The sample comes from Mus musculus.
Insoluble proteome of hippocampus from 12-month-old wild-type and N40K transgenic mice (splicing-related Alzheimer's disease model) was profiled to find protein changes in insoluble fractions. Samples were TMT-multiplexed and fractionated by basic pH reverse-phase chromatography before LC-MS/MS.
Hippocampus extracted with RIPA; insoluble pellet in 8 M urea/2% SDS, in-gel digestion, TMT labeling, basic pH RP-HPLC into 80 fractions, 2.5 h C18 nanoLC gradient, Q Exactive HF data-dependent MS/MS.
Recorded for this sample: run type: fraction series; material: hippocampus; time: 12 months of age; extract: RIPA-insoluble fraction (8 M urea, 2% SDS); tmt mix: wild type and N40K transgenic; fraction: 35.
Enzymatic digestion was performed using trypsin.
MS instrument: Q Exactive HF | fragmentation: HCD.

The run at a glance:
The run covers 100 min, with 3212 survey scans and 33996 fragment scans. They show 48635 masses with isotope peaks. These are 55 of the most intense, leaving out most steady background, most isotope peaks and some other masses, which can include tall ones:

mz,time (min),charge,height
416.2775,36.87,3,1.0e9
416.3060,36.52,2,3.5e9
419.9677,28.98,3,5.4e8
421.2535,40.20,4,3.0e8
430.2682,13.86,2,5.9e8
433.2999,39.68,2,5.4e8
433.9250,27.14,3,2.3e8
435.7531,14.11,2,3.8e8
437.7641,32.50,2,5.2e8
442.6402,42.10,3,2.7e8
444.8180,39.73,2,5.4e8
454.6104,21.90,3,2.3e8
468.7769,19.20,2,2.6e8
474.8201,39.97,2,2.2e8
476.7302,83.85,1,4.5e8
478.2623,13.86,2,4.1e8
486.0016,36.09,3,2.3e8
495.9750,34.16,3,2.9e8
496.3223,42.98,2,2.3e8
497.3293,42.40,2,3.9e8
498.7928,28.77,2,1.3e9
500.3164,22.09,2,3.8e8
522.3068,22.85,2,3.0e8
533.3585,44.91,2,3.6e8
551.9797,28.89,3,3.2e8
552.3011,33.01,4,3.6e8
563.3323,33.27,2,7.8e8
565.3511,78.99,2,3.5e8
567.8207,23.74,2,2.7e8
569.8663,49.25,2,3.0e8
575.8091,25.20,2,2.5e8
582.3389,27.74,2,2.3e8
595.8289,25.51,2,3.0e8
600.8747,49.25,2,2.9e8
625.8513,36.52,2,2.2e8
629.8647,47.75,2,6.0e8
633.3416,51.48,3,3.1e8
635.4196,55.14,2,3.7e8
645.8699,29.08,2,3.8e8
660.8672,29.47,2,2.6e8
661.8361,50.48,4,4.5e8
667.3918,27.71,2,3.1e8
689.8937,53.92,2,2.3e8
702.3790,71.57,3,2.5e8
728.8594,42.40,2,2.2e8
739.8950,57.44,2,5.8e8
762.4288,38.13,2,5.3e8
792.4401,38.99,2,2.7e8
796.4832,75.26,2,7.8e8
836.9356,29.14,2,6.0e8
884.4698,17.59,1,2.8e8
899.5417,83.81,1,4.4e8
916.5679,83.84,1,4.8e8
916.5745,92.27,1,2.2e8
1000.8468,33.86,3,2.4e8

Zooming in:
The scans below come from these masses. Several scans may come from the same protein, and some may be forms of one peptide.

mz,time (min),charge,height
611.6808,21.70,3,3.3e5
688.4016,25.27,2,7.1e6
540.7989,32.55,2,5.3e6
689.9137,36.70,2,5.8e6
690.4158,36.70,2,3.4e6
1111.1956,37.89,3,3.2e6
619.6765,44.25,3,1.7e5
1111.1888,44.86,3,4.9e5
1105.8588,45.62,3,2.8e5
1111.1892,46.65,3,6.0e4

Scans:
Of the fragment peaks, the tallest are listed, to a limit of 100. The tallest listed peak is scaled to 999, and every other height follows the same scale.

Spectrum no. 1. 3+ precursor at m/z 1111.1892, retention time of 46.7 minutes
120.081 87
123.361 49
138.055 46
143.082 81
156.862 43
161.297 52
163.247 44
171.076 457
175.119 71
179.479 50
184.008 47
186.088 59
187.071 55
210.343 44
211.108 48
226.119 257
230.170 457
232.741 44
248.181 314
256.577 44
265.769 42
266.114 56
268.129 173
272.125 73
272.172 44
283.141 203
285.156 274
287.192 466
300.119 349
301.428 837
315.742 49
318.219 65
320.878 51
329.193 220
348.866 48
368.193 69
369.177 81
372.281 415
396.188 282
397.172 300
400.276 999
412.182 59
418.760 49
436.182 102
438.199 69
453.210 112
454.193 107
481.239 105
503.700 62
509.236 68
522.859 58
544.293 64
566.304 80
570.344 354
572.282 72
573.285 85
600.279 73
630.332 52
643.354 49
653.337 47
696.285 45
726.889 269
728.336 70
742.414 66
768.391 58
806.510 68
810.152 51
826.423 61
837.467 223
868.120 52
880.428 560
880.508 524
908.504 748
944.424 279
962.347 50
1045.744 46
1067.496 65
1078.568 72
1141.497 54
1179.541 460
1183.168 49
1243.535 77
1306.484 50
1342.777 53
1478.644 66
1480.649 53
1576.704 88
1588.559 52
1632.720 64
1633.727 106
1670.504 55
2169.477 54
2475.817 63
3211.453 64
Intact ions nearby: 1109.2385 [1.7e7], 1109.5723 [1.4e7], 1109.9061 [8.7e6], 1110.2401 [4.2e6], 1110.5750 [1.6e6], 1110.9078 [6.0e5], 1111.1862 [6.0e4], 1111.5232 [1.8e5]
Peptide matches: {"(tmt)-GLP(ox)GPP(ox)GAP(ox)GP(ox)QGFQGPPGEP(ox)GEP(ox)GGSGPM(ox)GPR": 0.25, "(tmt)-GLP(ox)GP(ox)PGAP(ox)GPQGFQGPP(ox)GEP(ox)GEP(ox)GGSGPM(ox)GPR": 0.10}
Too few site-determining ions to place the modification firmly.
From: Collagen alpha-1(I) chain (Col1a1, P11087), if the peptide is right
Assigned peaks, taking the likeliest candidate:
120.081: immonium F
175.119: y1
230.170: cleaved tag
268.129: int(P(ox)GP)
272.172: y2
283.141: int(QGP)
287.192: b1
300.119: int(GEP(ox))
329.193: y3
372.281: a2
397.172: int(PGEP(ox))
400.276: b2
412.182: int(P(ox)GP(ox)Q)
438.199: int(P(ox)GPP(ox)G)
454.193: int(PGEP(ox)G)
509.236: int(P(ox)GPP(ox)GA)
566.304: y6-CH4SO
570.344: b4
573.285: y5
653.337: y7-CH4SO
837.467: b7
880.428: y10-CH4SO
880.508: a8
908.504: b8
944.424: y10
1078.568: b10
1179.541: y13-CH4SO
1243.535: y13

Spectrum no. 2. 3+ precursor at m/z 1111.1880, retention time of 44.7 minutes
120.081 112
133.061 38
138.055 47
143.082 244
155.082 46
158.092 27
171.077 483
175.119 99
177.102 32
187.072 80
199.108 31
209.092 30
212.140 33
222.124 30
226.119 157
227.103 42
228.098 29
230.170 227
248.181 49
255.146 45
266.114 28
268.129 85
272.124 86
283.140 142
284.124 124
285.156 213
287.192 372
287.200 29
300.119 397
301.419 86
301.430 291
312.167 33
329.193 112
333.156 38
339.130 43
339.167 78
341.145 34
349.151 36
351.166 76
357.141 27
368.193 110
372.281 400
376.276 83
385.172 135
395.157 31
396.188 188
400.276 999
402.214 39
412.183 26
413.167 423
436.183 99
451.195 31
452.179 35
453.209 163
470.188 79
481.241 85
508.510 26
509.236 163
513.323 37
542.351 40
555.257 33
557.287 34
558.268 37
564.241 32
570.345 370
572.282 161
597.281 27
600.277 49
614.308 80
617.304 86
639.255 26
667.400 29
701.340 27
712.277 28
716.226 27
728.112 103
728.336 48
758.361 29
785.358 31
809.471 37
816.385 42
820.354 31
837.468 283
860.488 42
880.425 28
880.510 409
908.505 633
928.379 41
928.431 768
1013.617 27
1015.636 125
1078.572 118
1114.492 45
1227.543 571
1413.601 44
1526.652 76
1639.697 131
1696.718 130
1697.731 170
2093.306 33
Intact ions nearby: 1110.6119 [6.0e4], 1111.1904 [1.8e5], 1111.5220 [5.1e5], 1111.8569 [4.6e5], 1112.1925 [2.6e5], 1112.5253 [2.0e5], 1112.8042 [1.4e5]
Peptide matches: {"(tmt)-GLP(ox)GPP(ox)GAP(ox)GPQGFQGP(ox)P(ox)GEP(ox)GEP(ox)GGSGPMGPR": 0.75}
From: Collagen alpha-1(I) chain (Col1a1, P11087), if the peptide is right
Assigned peaks:
120.081: immonium F
143.082: int(P(ox)G-CO)
155.082: int(GP)
158.092: y1-NH3
171.077: int(P(ox)G)
175.119: y1
187.072: int(GE)
199.108: int(P(ox)P(ox)-CO)
226.119: int(PQ)
227.103: int(P(ox)P(ox))
228.098: int(P(ox)GG)
230.170: cleaved tag
255.146: y2-NH3
268.129: int(P(ox)GP)
283.140: int(GPQ)
284.124: int(GP(ox)P(ox))
287.192: b1
300.119: int(P(ox)GE)
312.167: y3-NH3
329.193: y3
333.156: int(QGF)
339.167: int(PP(ox)GA)
341.145: int(GP(ox)P(ox)G)
357.141: int(GEP(ox)G)
372.281: a2
396.188: int(P(ox)GPQ)
400.276: b2
412.183: int(QGP(ox)P(ox))
413.167: int(P(ox)P(ox)GE)
453.209: int(P(ox)GPQG)
470.188: int(P(ox)GEP(ox)G)
509.236: int(P(ox)GPP(ox)GA)
513.323: b3
542.351: a4
557.287: y5
558.268: int(PQGFQ)
570.345: b4
597.281: y6-NH3
600.277: int(P(ox)GPQGF)
614.308: y6
667.400: b5
701.340: y7
758.361: y8
809.471: a7
820.354: y17++
837.468: b7
880.510: a8
908.505: b8
928.431: y10
1078.572: b10
1114.492: y12
1227.543: y13
1413.601: y15
1526.652: y16
1639.697: y17
1696.718: y18
1697.731: y18 isotope

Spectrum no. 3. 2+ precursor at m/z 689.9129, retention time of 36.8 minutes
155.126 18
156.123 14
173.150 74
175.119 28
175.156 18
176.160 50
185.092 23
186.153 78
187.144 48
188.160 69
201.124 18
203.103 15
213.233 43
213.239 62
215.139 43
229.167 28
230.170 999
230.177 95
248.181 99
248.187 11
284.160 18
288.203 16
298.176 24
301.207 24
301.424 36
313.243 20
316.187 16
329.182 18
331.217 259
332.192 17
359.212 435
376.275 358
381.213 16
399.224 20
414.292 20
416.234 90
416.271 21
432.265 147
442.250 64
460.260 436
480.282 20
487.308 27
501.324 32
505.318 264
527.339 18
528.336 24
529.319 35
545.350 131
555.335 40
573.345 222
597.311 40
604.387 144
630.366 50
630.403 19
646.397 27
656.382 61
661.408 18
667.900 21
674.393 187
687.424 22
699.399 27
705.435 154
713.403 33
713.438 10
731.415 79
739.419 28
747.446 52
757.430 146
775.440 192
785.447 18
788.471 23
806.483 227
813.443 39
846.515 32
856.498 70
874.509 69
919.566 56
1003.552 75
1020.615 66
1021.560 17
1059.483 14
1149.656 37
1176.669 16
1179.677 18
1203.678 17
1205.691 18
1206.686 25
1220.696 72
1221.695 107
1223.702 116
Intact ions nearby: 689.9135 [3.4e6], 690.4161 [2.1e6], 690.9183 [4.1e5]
Peptide matches: {"(tmt)-ETITTVEK(tmt)": 0.99}
From: Testis-specific gene 10 protein (Tsga10, Q6NY15)
Assigned peaks:
185.092: int(TT-H2O)
187.144: int(TI-CO)
201.124: int(TV)
203.103: int(TT)
215.139: int(TI)
230.170: cleaved tag
298.176: int(TIT-H2O)
316.187: int(TIT)
331.217: a1
359.212: b1
376.275: y1
432.265: a2
442.250: b2-H2O
460.260: b2
487.308: y2-H2O
505.318: y2
545.350: a3
555.335: b3-H2O
573.345: b3
604.387: y3
646.397: a4
656.382: b4-H2O
674.393: b4
687.424: y4-H2O
705.435: y4
747.446: a5
757.430: b5-H2O
775.440: b5
788.471: y5-H2O
806.483: y5
846.515: a6
856.498: b6-H2O
874.509: b6
919.566: y6
1003.552: b7
1020.615: y7

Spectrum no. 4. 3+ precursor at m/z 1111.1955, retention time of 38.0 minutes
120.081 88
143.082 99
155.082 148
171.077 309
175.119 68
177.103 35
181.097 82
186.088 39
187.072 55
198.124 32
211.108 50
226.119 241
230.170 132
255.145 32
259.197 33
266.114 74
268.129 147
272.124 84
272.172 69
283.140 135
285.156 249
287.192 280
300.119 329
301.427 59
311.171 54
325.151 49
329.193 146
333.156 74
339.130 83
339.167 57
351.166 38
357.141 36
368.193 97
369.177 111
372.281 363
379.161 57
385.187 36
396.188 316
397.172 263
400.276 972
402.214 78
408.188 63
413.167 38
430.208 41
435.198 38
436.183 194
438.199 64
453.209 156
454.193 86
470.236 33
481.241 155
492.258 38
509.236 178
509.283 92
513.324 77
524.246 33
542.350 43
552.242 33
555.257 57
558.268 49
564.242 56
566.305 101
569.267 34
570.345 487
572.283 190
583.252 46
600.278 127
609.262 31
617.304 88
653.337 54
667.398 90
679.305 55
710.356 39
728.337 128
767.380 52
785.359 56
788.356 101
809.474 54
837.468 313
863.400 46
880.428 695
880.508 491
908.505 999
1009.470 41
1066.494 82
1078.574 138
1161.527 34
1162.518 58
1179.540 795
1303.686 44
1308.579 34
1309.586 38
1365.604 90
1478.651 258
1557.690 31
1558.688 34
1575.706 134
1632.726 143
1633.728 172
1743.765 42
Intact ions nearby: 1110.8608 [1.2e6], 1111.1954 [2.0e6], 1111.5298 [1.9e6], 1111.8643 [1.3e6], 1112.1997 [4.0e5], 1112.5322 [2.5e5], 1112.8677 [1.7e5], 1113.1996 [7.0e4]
Peptide matches: {"(tmt)-GLP(ox)GPP(ox)GAP(ox)GPQGFQGP(ox)P(ox)GEPGEP(ox)GGSGPM(ox)GPR": 0.10, "(tmt)-GLP(ox)GPP(ox)GAP(ox)GPQGFQGPP(ox)GEP(ox)GEPGGSGP(ox)M(ox)GPR": 0.10, "(tmt)-GLP(ox)GPP(ox)GAP(ox)GPQGFQGPP(ox)GEPGEP(ox)GGSGP(ox)M(ox)GPR": 0.10, "(tmt)-GLP(ox)GPP(ox)GAP(ox)GPQGFQGP(ox)P(ox)GEP(ox)GEPGGSGPM(ox)GPR": 0.10}
Too few site-determining ions to place the modification firmly.
From: Collagen alpha-1(I) chain (Col1a1, P11087), if the peptide is right
Assigned peaks, taking the likeliest candidate:
120.081: immonium F
175.119: y1
230.170: cleaved tag
255.145: y2-NH3
259.197: a1
268.129: int(P(ox)GP)
272.172: y2
283.140: int(GPQ)
287.192: b1
300.119: int(P(ox)GE)
325.151: int(GPP(ox)G)
329.193: y3
333.156: int(QGF)
339.167: int(PP(ox)GA)
357.141: int(GEP(ox)G)
372.281: a2
396.188: int(P(ox)GPQ)
397.172: int(P(ox)GEP)
400.276: b2
413.167: int(P(ox)P(ox)GE)
430.208: int(PQGF)
438.199: int(P(ox)GPP(ox)G)
453.209: int(P(ox)GPQG)
454.193: int(P(ox)GEPG)
509.236: int(P(ox)GPP(ox)GA)
509.283: y5-CH4SO
513.324: b3
542.350: a4
558.268: int(PQGFQ)
566.305: y6-CH4SO
570.345: b4
600.278: int(P(ox)GPQGF)
653.337: y7-CH4SO
667.398: b5
710.356: y8-CH4SO
767.380: y9-CH4SO
809.474: a7
837.468: b7
880.428: y10-CH4SO
880.508: a8
908.505: b8
1009.470: y11-CH4SO
1066.494: y12-CH4SO
1078.574: b10
1303.686: b12
1575.706: y17-CH4SO
1632.726: y18-CH4SO
1633.728: y18-CH4SO isotope

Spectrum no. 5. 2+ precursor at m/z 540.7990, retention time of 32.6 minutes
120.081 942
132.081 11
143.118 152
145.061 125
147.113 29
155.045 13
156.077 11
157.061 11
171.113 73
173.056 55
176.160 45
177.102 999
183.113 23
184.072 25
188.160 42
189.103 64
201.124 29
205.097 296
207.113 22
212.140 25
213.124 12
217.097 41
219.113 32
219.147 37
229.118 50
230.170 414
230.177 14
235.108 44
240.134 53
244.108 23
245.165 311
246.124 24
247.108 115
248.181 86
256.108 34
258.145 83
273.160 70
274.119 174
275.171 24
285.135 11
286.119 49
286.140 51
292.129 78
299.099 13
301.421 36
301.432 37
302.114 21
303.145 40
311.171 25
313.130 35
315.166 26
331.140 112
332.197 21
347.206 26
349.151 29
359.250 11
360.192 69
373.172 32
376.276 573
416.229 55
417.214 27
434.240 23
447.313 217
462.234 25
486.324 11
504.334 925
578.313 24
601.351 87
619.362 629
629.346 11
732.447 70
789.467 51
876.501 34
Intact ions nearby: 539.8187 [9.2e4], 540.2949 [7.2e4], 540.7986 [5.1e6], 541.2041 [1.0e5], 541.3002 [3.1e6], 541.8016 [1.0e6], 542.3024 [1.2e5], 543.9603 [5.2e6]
Peptide matches: {"GFSGLDGAK(tmt)": 0.99}
From: Collagen alpha-1(I) chain (Col1a1, P11087)
Assigned peaks:
120.081: immonium F
143.118: int(GL-CO)
145.061: int(SG)
171.113: int(GL)
173.056: int(DG)
177.102: a2
201.124: int(LD-CO)
205.097: b2
207.113: int(FS-CO)
217.097: int(FS-H2O)
229.118: int(LD)
230.170: cleaved tag
235.108: int(FS)
240.134: int(SGL-H2O)
258.145: int(SGL)
274.119: b3-H2O
286.140: int(GLD)
292.129: b3
331.140: b4-H2O
349.151: b4
359.250: y1-NH3
373.172: int(SGLD)
376.276: y1
434.240: a5
447.313: y2
462.234: b5
486.324: y3-H2O
504.334: y3
601.351: y4-H2O
619.362: y4
732.447: y5
789.467: y6
876.501: y7

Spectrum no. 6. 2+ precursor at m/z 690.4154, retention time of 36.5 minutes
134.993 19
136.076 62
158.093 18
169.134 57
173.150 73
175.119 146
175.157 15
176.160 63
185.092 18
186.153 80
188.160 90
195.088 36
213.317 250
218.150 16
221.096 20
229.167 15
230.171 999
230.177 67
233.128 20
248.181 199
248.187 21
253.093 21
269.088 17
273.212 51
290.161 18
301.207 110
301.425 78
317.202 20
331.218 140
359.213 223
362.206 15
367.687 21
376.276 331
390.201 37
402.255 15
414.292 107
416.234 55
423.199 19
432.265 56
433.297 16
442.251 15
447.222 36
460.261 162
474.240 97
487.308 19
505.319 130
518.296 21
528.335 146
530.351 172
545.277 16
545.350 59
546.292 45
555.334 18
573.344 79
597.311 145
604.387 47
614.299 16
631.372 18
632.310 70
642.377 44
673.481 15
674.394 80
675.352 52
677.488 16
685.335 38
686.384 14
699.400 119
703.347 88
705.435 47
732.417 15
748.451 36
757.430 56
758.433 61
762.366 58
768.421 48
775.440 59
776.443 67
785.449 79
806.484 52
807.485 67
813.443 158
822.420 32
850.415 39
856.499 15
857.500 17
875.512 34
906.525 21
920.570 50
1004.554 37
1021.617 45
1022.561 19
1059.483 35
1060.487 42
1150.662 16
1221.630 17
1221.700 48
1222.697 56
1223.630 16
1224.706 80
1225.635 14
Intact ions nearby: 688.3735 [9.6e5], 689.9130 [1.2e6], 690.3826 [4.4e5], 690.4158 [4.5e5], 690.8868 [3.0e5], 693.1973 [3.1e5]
Peptide matches: {"(tmt)-ETITTVEK(tmt) at M+1": 0.99}
From: Testis-specific gene 10 protein (Tsga10, Q6NY15)
Assigned peaks:
230.171: cleaved tag
331.218: a1
359.213: b1
376.276: y1
432.265: a2
442.251: b2-H2O
460.261: b2
487.308: y2-H2O
505.319: y2
545.350: a3
555.334: b3-H2O
573.344: b3
604.387: y3
674.394: b4
705.435: y4
757.430: b5-H2O
758.433: b5-H2O isotope
775.440: b5
776.443: b5 isotope
806.484: y5
807.485: y5 isotope
856.499: b6-H2O
857.500: b6-H2O isotope

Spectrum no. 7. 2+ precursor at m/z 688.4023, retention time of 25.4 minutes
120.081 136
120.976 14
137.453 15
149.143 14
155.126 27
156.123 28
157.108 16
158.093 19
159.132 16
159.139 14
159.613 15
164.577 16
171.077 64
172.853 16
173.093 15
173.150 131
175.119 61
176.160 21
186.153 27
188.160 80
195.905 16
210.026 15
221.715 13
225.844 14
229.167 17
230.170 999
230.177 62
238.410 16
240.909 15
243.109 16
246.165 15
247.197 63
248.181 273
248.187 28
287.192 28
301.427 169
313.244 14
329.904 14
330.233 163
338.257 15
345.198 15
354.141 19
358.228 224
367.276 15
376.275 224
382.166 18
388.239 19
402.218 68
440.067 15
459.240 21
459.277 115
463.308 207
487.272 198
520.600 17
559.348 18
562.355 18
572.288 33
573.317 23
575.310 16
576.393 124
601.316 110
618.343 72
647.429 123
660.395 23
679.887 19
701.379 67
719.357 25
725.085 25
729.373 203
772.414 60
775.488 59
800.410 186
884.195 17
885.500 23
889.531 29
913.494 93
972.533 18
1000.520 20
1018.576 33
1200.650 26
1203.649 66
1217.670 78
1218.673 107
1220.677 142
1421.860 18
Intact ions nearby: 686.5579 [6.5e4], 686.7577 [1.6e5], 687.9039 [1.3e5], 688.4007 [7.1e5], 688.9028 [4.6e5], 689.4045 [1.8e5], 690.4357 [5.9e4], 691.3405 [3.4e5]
Peptide matches: {"(tmt)-QENQALSK(tmt)": 0.99}
From: Testis-specific gene 10 protein (Tsga10, Q6NY15)
Assigned peaks:
230.170: cleaved tag
330.233: a1
358.228: b1
376.275: y1
459.277: a2
463.308: y2
487.272: b2
573.317: a3
576.393: y3
601.316: b3
647.429: y4
679.887: p-NH3++
701.379: a4
729.373: b4
772.414: a5
775.488: y5
800.410: b5
885.500: a6
889.531: y6
913.494: b6
972.533: a7
1000.520: b7
1018.576: y7

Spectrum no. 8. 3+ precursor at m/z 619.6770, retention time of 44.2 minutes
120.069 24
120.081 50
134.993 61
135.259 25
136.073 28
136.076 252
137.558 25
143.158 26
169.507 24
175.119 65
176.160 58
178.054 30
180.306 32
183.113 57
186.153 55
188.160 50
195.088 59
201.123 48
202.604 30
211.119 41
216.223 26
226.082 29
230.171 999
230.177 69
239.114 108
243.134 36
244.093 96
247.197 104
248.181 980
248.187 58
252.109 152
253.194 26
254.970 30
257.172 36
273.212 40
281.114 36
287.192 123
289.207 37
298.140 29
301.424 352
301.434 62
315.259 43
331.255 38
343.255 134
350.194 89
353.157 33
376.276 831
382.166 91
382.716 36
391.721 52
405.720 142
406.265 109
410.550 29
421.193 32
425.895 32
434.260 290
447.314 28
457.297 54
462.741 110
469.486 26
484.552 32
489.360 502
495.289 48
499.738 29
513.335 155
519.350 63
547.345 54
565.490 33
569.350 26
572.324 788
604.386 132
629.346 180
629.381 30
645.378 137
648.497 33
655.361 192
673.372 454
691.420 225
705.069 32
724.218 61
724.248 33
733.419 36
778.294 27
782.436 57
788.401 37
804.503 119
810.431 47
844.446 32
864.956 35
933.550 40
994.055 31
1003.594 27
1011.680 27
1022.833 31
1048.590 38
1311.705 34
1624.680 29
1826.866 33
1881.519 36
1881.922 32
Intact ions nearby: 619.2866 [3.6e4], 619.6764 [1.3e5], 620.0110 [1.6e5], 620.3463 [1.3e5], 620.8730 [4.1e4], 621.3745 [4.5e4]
Peptide matches: {"(tmt)-LNDTHNELSDIK(tmt)": 0.99}
From: Testis-specific gene 10 protein (Tsga10, Q6NY15)
Assigned peaks:
230.171: cleaved tag
315.259: a1
343.255: b1
353.157: int(THN)
376.276: y1
405.720: b5++
457.297: b2
462.741: b6++
489.360: y2
572.324: b3
604.386: y3
645.378: a4
655.361: b4-H2O
673.372: b4
691.420: y4
782.436: a5
804.503: y5
810.431: b5
933.550: y6

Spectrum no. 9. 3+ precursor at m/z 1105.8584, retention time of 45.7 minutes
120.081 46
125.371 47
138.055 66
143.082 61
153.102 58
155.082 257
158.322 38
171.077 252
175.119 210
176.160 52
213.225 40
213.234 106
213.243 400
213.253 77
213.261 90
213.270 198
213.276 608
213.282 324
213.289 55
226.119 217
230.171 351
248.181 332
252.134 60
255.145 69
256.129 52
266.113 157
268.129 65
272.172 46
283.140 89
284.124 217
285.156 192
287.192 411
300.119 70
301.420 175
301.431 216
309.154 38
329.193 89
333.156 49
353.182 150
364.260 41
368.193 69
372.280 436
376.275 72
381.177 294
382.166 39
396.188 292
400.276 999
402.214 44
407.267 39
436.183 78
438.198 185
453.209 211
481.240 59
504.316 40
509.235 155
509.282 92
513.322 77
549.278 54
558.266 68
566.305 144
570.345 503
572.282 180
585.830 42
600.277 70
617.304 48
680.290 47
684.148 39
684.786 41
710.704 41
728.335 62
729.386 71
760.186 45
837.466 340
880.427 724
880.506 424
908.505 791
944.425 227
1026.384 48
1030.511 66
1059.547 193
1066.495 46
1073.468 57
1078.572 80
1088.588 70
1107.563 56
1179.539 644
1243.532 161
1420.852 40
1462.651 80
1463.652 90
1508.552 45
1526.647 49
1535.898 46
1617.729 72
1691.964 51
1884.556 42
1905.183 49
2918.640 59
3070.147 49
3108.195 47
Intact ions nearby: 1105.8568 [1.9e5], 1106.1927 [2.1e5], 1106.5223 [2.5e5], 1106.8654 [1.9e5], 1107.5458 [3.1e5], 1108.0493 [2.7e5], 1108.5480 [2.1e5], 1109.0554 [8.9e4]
Peptide matches: {"(tmt)-GLP(ox)GPP(ox)GAP(ox)GPQGFQGPPGEP(ox)GEP(ox)GGSGP(ox)MGPR": 0.30, "(tmt)-GLP(ox)GP(ox)PGAP(ox)GPQGFQGPPGEP(ox)GEP(ox)GGSGPM(ox)GPR": 0.10}
Too few site-determining ions to place the modification firmly.
From: Collagen alpha-1(I) chain (Col1a1, P11087), if the peptide is right
Assigned peaks, taking the likeliest candidate:
120.081: immonium F
175.119: y1
230.171: cleaved tag
252.134: int(GPP)
255.145: y2-NH3
266.113: int(PGE-H2O)
268.129: int(P(ox)GP)
272.172: y2
283.140: int(GPQ)
284.124: int(PGE)
287.192: b1
300.119: int(GEP(ox))
309.154: int(GPPG)
329.193: y3
333.156: int(QGF)
372.280: a2
381.177: int(P(ox)GPP(ox))
396.188: int(P(ox)GPQ)
400.276: b2
438.198: int(P(ox)GPP(ox)G)
453.209: int(P(ox)GPQG)
509.235: int(P(ox)GPP(ox)GA)
513.322: b3
558.266: int(PQGFQ)
570.345: b4
600.277: int(P(ox)GPQGF)
837.466: b7
880.506: a8
908.505: b8
944.425: y10
1073.468: y11
1078.572: b10
1243.532: y13
1526.647: y16

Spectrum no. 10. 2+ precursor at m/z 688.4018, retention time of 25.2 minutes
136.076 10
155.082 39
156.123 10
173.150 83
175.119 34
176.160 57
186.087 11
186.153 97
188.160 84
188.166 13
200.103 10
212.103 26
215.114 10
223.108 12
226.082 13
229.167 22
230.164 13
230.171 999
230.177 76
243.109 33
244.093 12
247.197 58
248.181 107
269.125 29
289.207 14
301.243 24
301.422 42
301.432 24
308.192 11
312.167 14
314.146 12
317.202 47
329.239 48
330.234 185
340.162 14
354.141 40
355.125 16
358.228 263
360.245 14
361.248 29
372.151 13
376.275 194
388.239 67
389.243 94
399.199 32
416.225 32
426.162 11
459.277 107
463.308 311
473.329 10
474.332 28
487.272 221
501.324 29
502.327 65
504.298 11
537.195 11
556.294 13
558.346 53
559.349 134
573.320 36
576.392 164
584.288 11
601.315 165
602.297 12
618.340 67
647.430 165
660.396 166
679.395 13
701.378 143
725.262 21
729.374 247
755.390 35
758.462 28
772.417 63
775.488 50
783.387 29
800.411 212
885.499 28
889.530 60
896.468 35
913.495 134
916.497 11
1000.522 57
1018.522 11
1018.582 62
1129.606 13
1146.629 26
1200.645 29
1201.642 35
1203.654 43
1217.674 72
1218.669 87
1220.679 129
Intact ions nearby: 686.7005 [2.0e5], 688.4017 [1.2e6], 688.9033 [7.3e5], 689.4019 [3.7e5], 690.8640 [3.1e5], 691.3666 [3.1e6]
The same precursor as scan 7 and at about the same time. Shared peaks include scan 7's b7, y1, y2, y3, y4, y5, y6 and y7.
Peptide matches: {"(tmt)-QENQALSK(tmt)": 0.99}
From: Testis-specific gene 10 protein (Tsga10, Q6NY15)
Assigned peaks:
200.103: int(QA)
215.114: int(NQ-CO)
226.082: int(EN-H2O)
230.171: cleaved tag
243.109: int(NQ)
244.093: int(EN)
314.146: int(NQA)
330.234: a1
354.141: int(ENQ-H2O)
358.228: b1
372.151: int(ENQ)
376.275: y1
459.277: a2
463.308: y2
487.272: b2
573.320: a3
576.392: y3
584.288: b3-NH3
601.315: b3
647.430: y4
679.395: p-H2O++
701.378: a4
729.374: b4
758.462: y5-NH3
772.417: a5
775.488: y5
783.387: b5-NH3
800.411: b5
885.499: a6
889.530: y6
896.468: b6-NH3
913.495: b6
1000.522: b7
1018.582: y7

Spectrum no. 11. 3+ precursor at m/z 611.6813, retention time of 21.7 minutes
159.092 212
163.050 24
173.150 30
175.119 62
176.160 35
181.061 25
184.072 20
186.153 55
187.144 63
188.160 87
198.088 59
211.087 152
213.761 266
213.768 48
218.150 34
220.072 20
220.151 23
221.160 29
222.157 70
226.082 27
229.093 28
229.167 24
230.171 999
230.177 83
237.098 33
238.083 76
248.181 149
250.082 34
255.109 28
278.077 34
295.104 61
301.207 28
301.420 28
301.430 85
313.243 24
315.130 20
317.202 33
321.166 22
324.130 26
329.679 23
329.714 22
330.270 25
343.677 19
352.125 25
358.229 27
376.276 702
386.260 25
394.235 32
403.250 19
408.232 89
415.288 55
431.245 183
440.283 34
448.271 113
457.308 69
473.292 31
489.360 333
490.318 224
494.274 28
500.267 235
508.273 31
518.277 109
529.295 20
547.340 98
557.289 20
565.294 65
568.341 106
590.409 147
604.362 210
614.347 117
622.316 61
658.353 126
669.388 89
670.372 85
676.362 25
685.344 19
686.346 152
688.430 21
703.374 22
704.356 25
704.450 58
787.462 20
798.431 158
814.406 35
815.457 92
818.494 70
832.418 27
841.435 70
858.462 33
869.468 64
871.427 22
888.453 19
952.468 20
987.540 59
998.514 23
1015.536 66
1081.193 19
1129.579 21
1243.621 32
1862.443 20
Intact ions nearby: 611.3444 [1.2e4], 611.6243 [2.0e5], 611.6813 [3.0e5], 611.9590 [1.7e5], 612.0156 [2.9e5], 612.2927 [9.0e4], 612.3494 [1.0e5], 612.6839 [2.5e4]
Peptide matches: {"(tmt)-ARQTEAENNTLK(tmt)": 0.99}
From: Testis-specific gene 10 protein (Tsga10, Q6NY15)
Assigned peaks:
220.151: b2-H2O++
230.171: cleaved tag
301.207: b1
315.130: int(AEN)
376.276: y1
408.232: b5++
440.283: b2-NH3
457.308: b2
489.360: y2
508.273: b7++
565.294: b8++
568.341: b3-NH3
590.409: y3
622.316: b9++
669.388: b4-NH3
704.450: y4
787.462: a5
798.431: b5-NH3
815.457: b5
818.494: y5
869.468: b6-NH3
987.540: a7
998.514: b7-NH3
1015.536: b7
1129.579: b8
1243.621: b9

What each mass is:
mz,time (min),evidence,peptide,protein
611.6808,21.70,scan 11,(tmt)-ARQTEAENNTLK(tmt),Tsga10
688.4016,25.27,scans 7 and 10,(tmt)-QENQALSK(tmt),Tsga10
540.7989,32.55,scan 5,GFSGLDGAK(tmt),Col1a1
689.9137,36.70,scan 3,(tmt)-ETITTVEK(tmt),Tsga10
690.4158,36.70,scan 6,(tmt)-ETITTVEK(tmt) at M+1,Tsga10
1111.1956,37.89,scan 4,(tmt)-GLP(ox)GPP(ox)GAP(ox)GPQGFQGP(ox)P(ox)GEPGEP(ox)GGSGPM(ox)GPR (only a guess),"Col1a1, if the peptide is right"
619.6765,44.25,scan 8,(tmt)-LNDTHNELSDIK(tmt),Tsga10
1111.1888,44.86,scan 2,(tmt)-GLP(ox)GPP(ox)GAP(ox)GPQGFQGP(ox)P(ox)GEP(ox)GEP(ox)GGSGPMGPR (uncertain),"Col1a1, if the peptide is right"
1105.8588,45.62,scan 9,(tmt)-GLP(ox)GPP(ox)GAP(ox)GPQGFQGPPGEP(ox)GEP(ox)GGSGP(ox)MGPR (only a guess),"Col1a1, if the peptide is right"
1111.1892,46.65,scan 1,(tmt)-GLP(ox)GPP(ox)GAP(ox)GP(ox)QGFQGPPGEP(ox)GEP(ox)GGSGPM(ox)GPR (only a guess),"Col1a1, if the peptide is right"

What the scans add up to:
- Scans 3, 6, 7, 8, 10 and 11: 4 peptides of Testis-specific gene 10 protein (Tsga10, Q6NY15). These scans cover residues 170-177, 366-373, 375-386 and 431-442 of its 697 residues.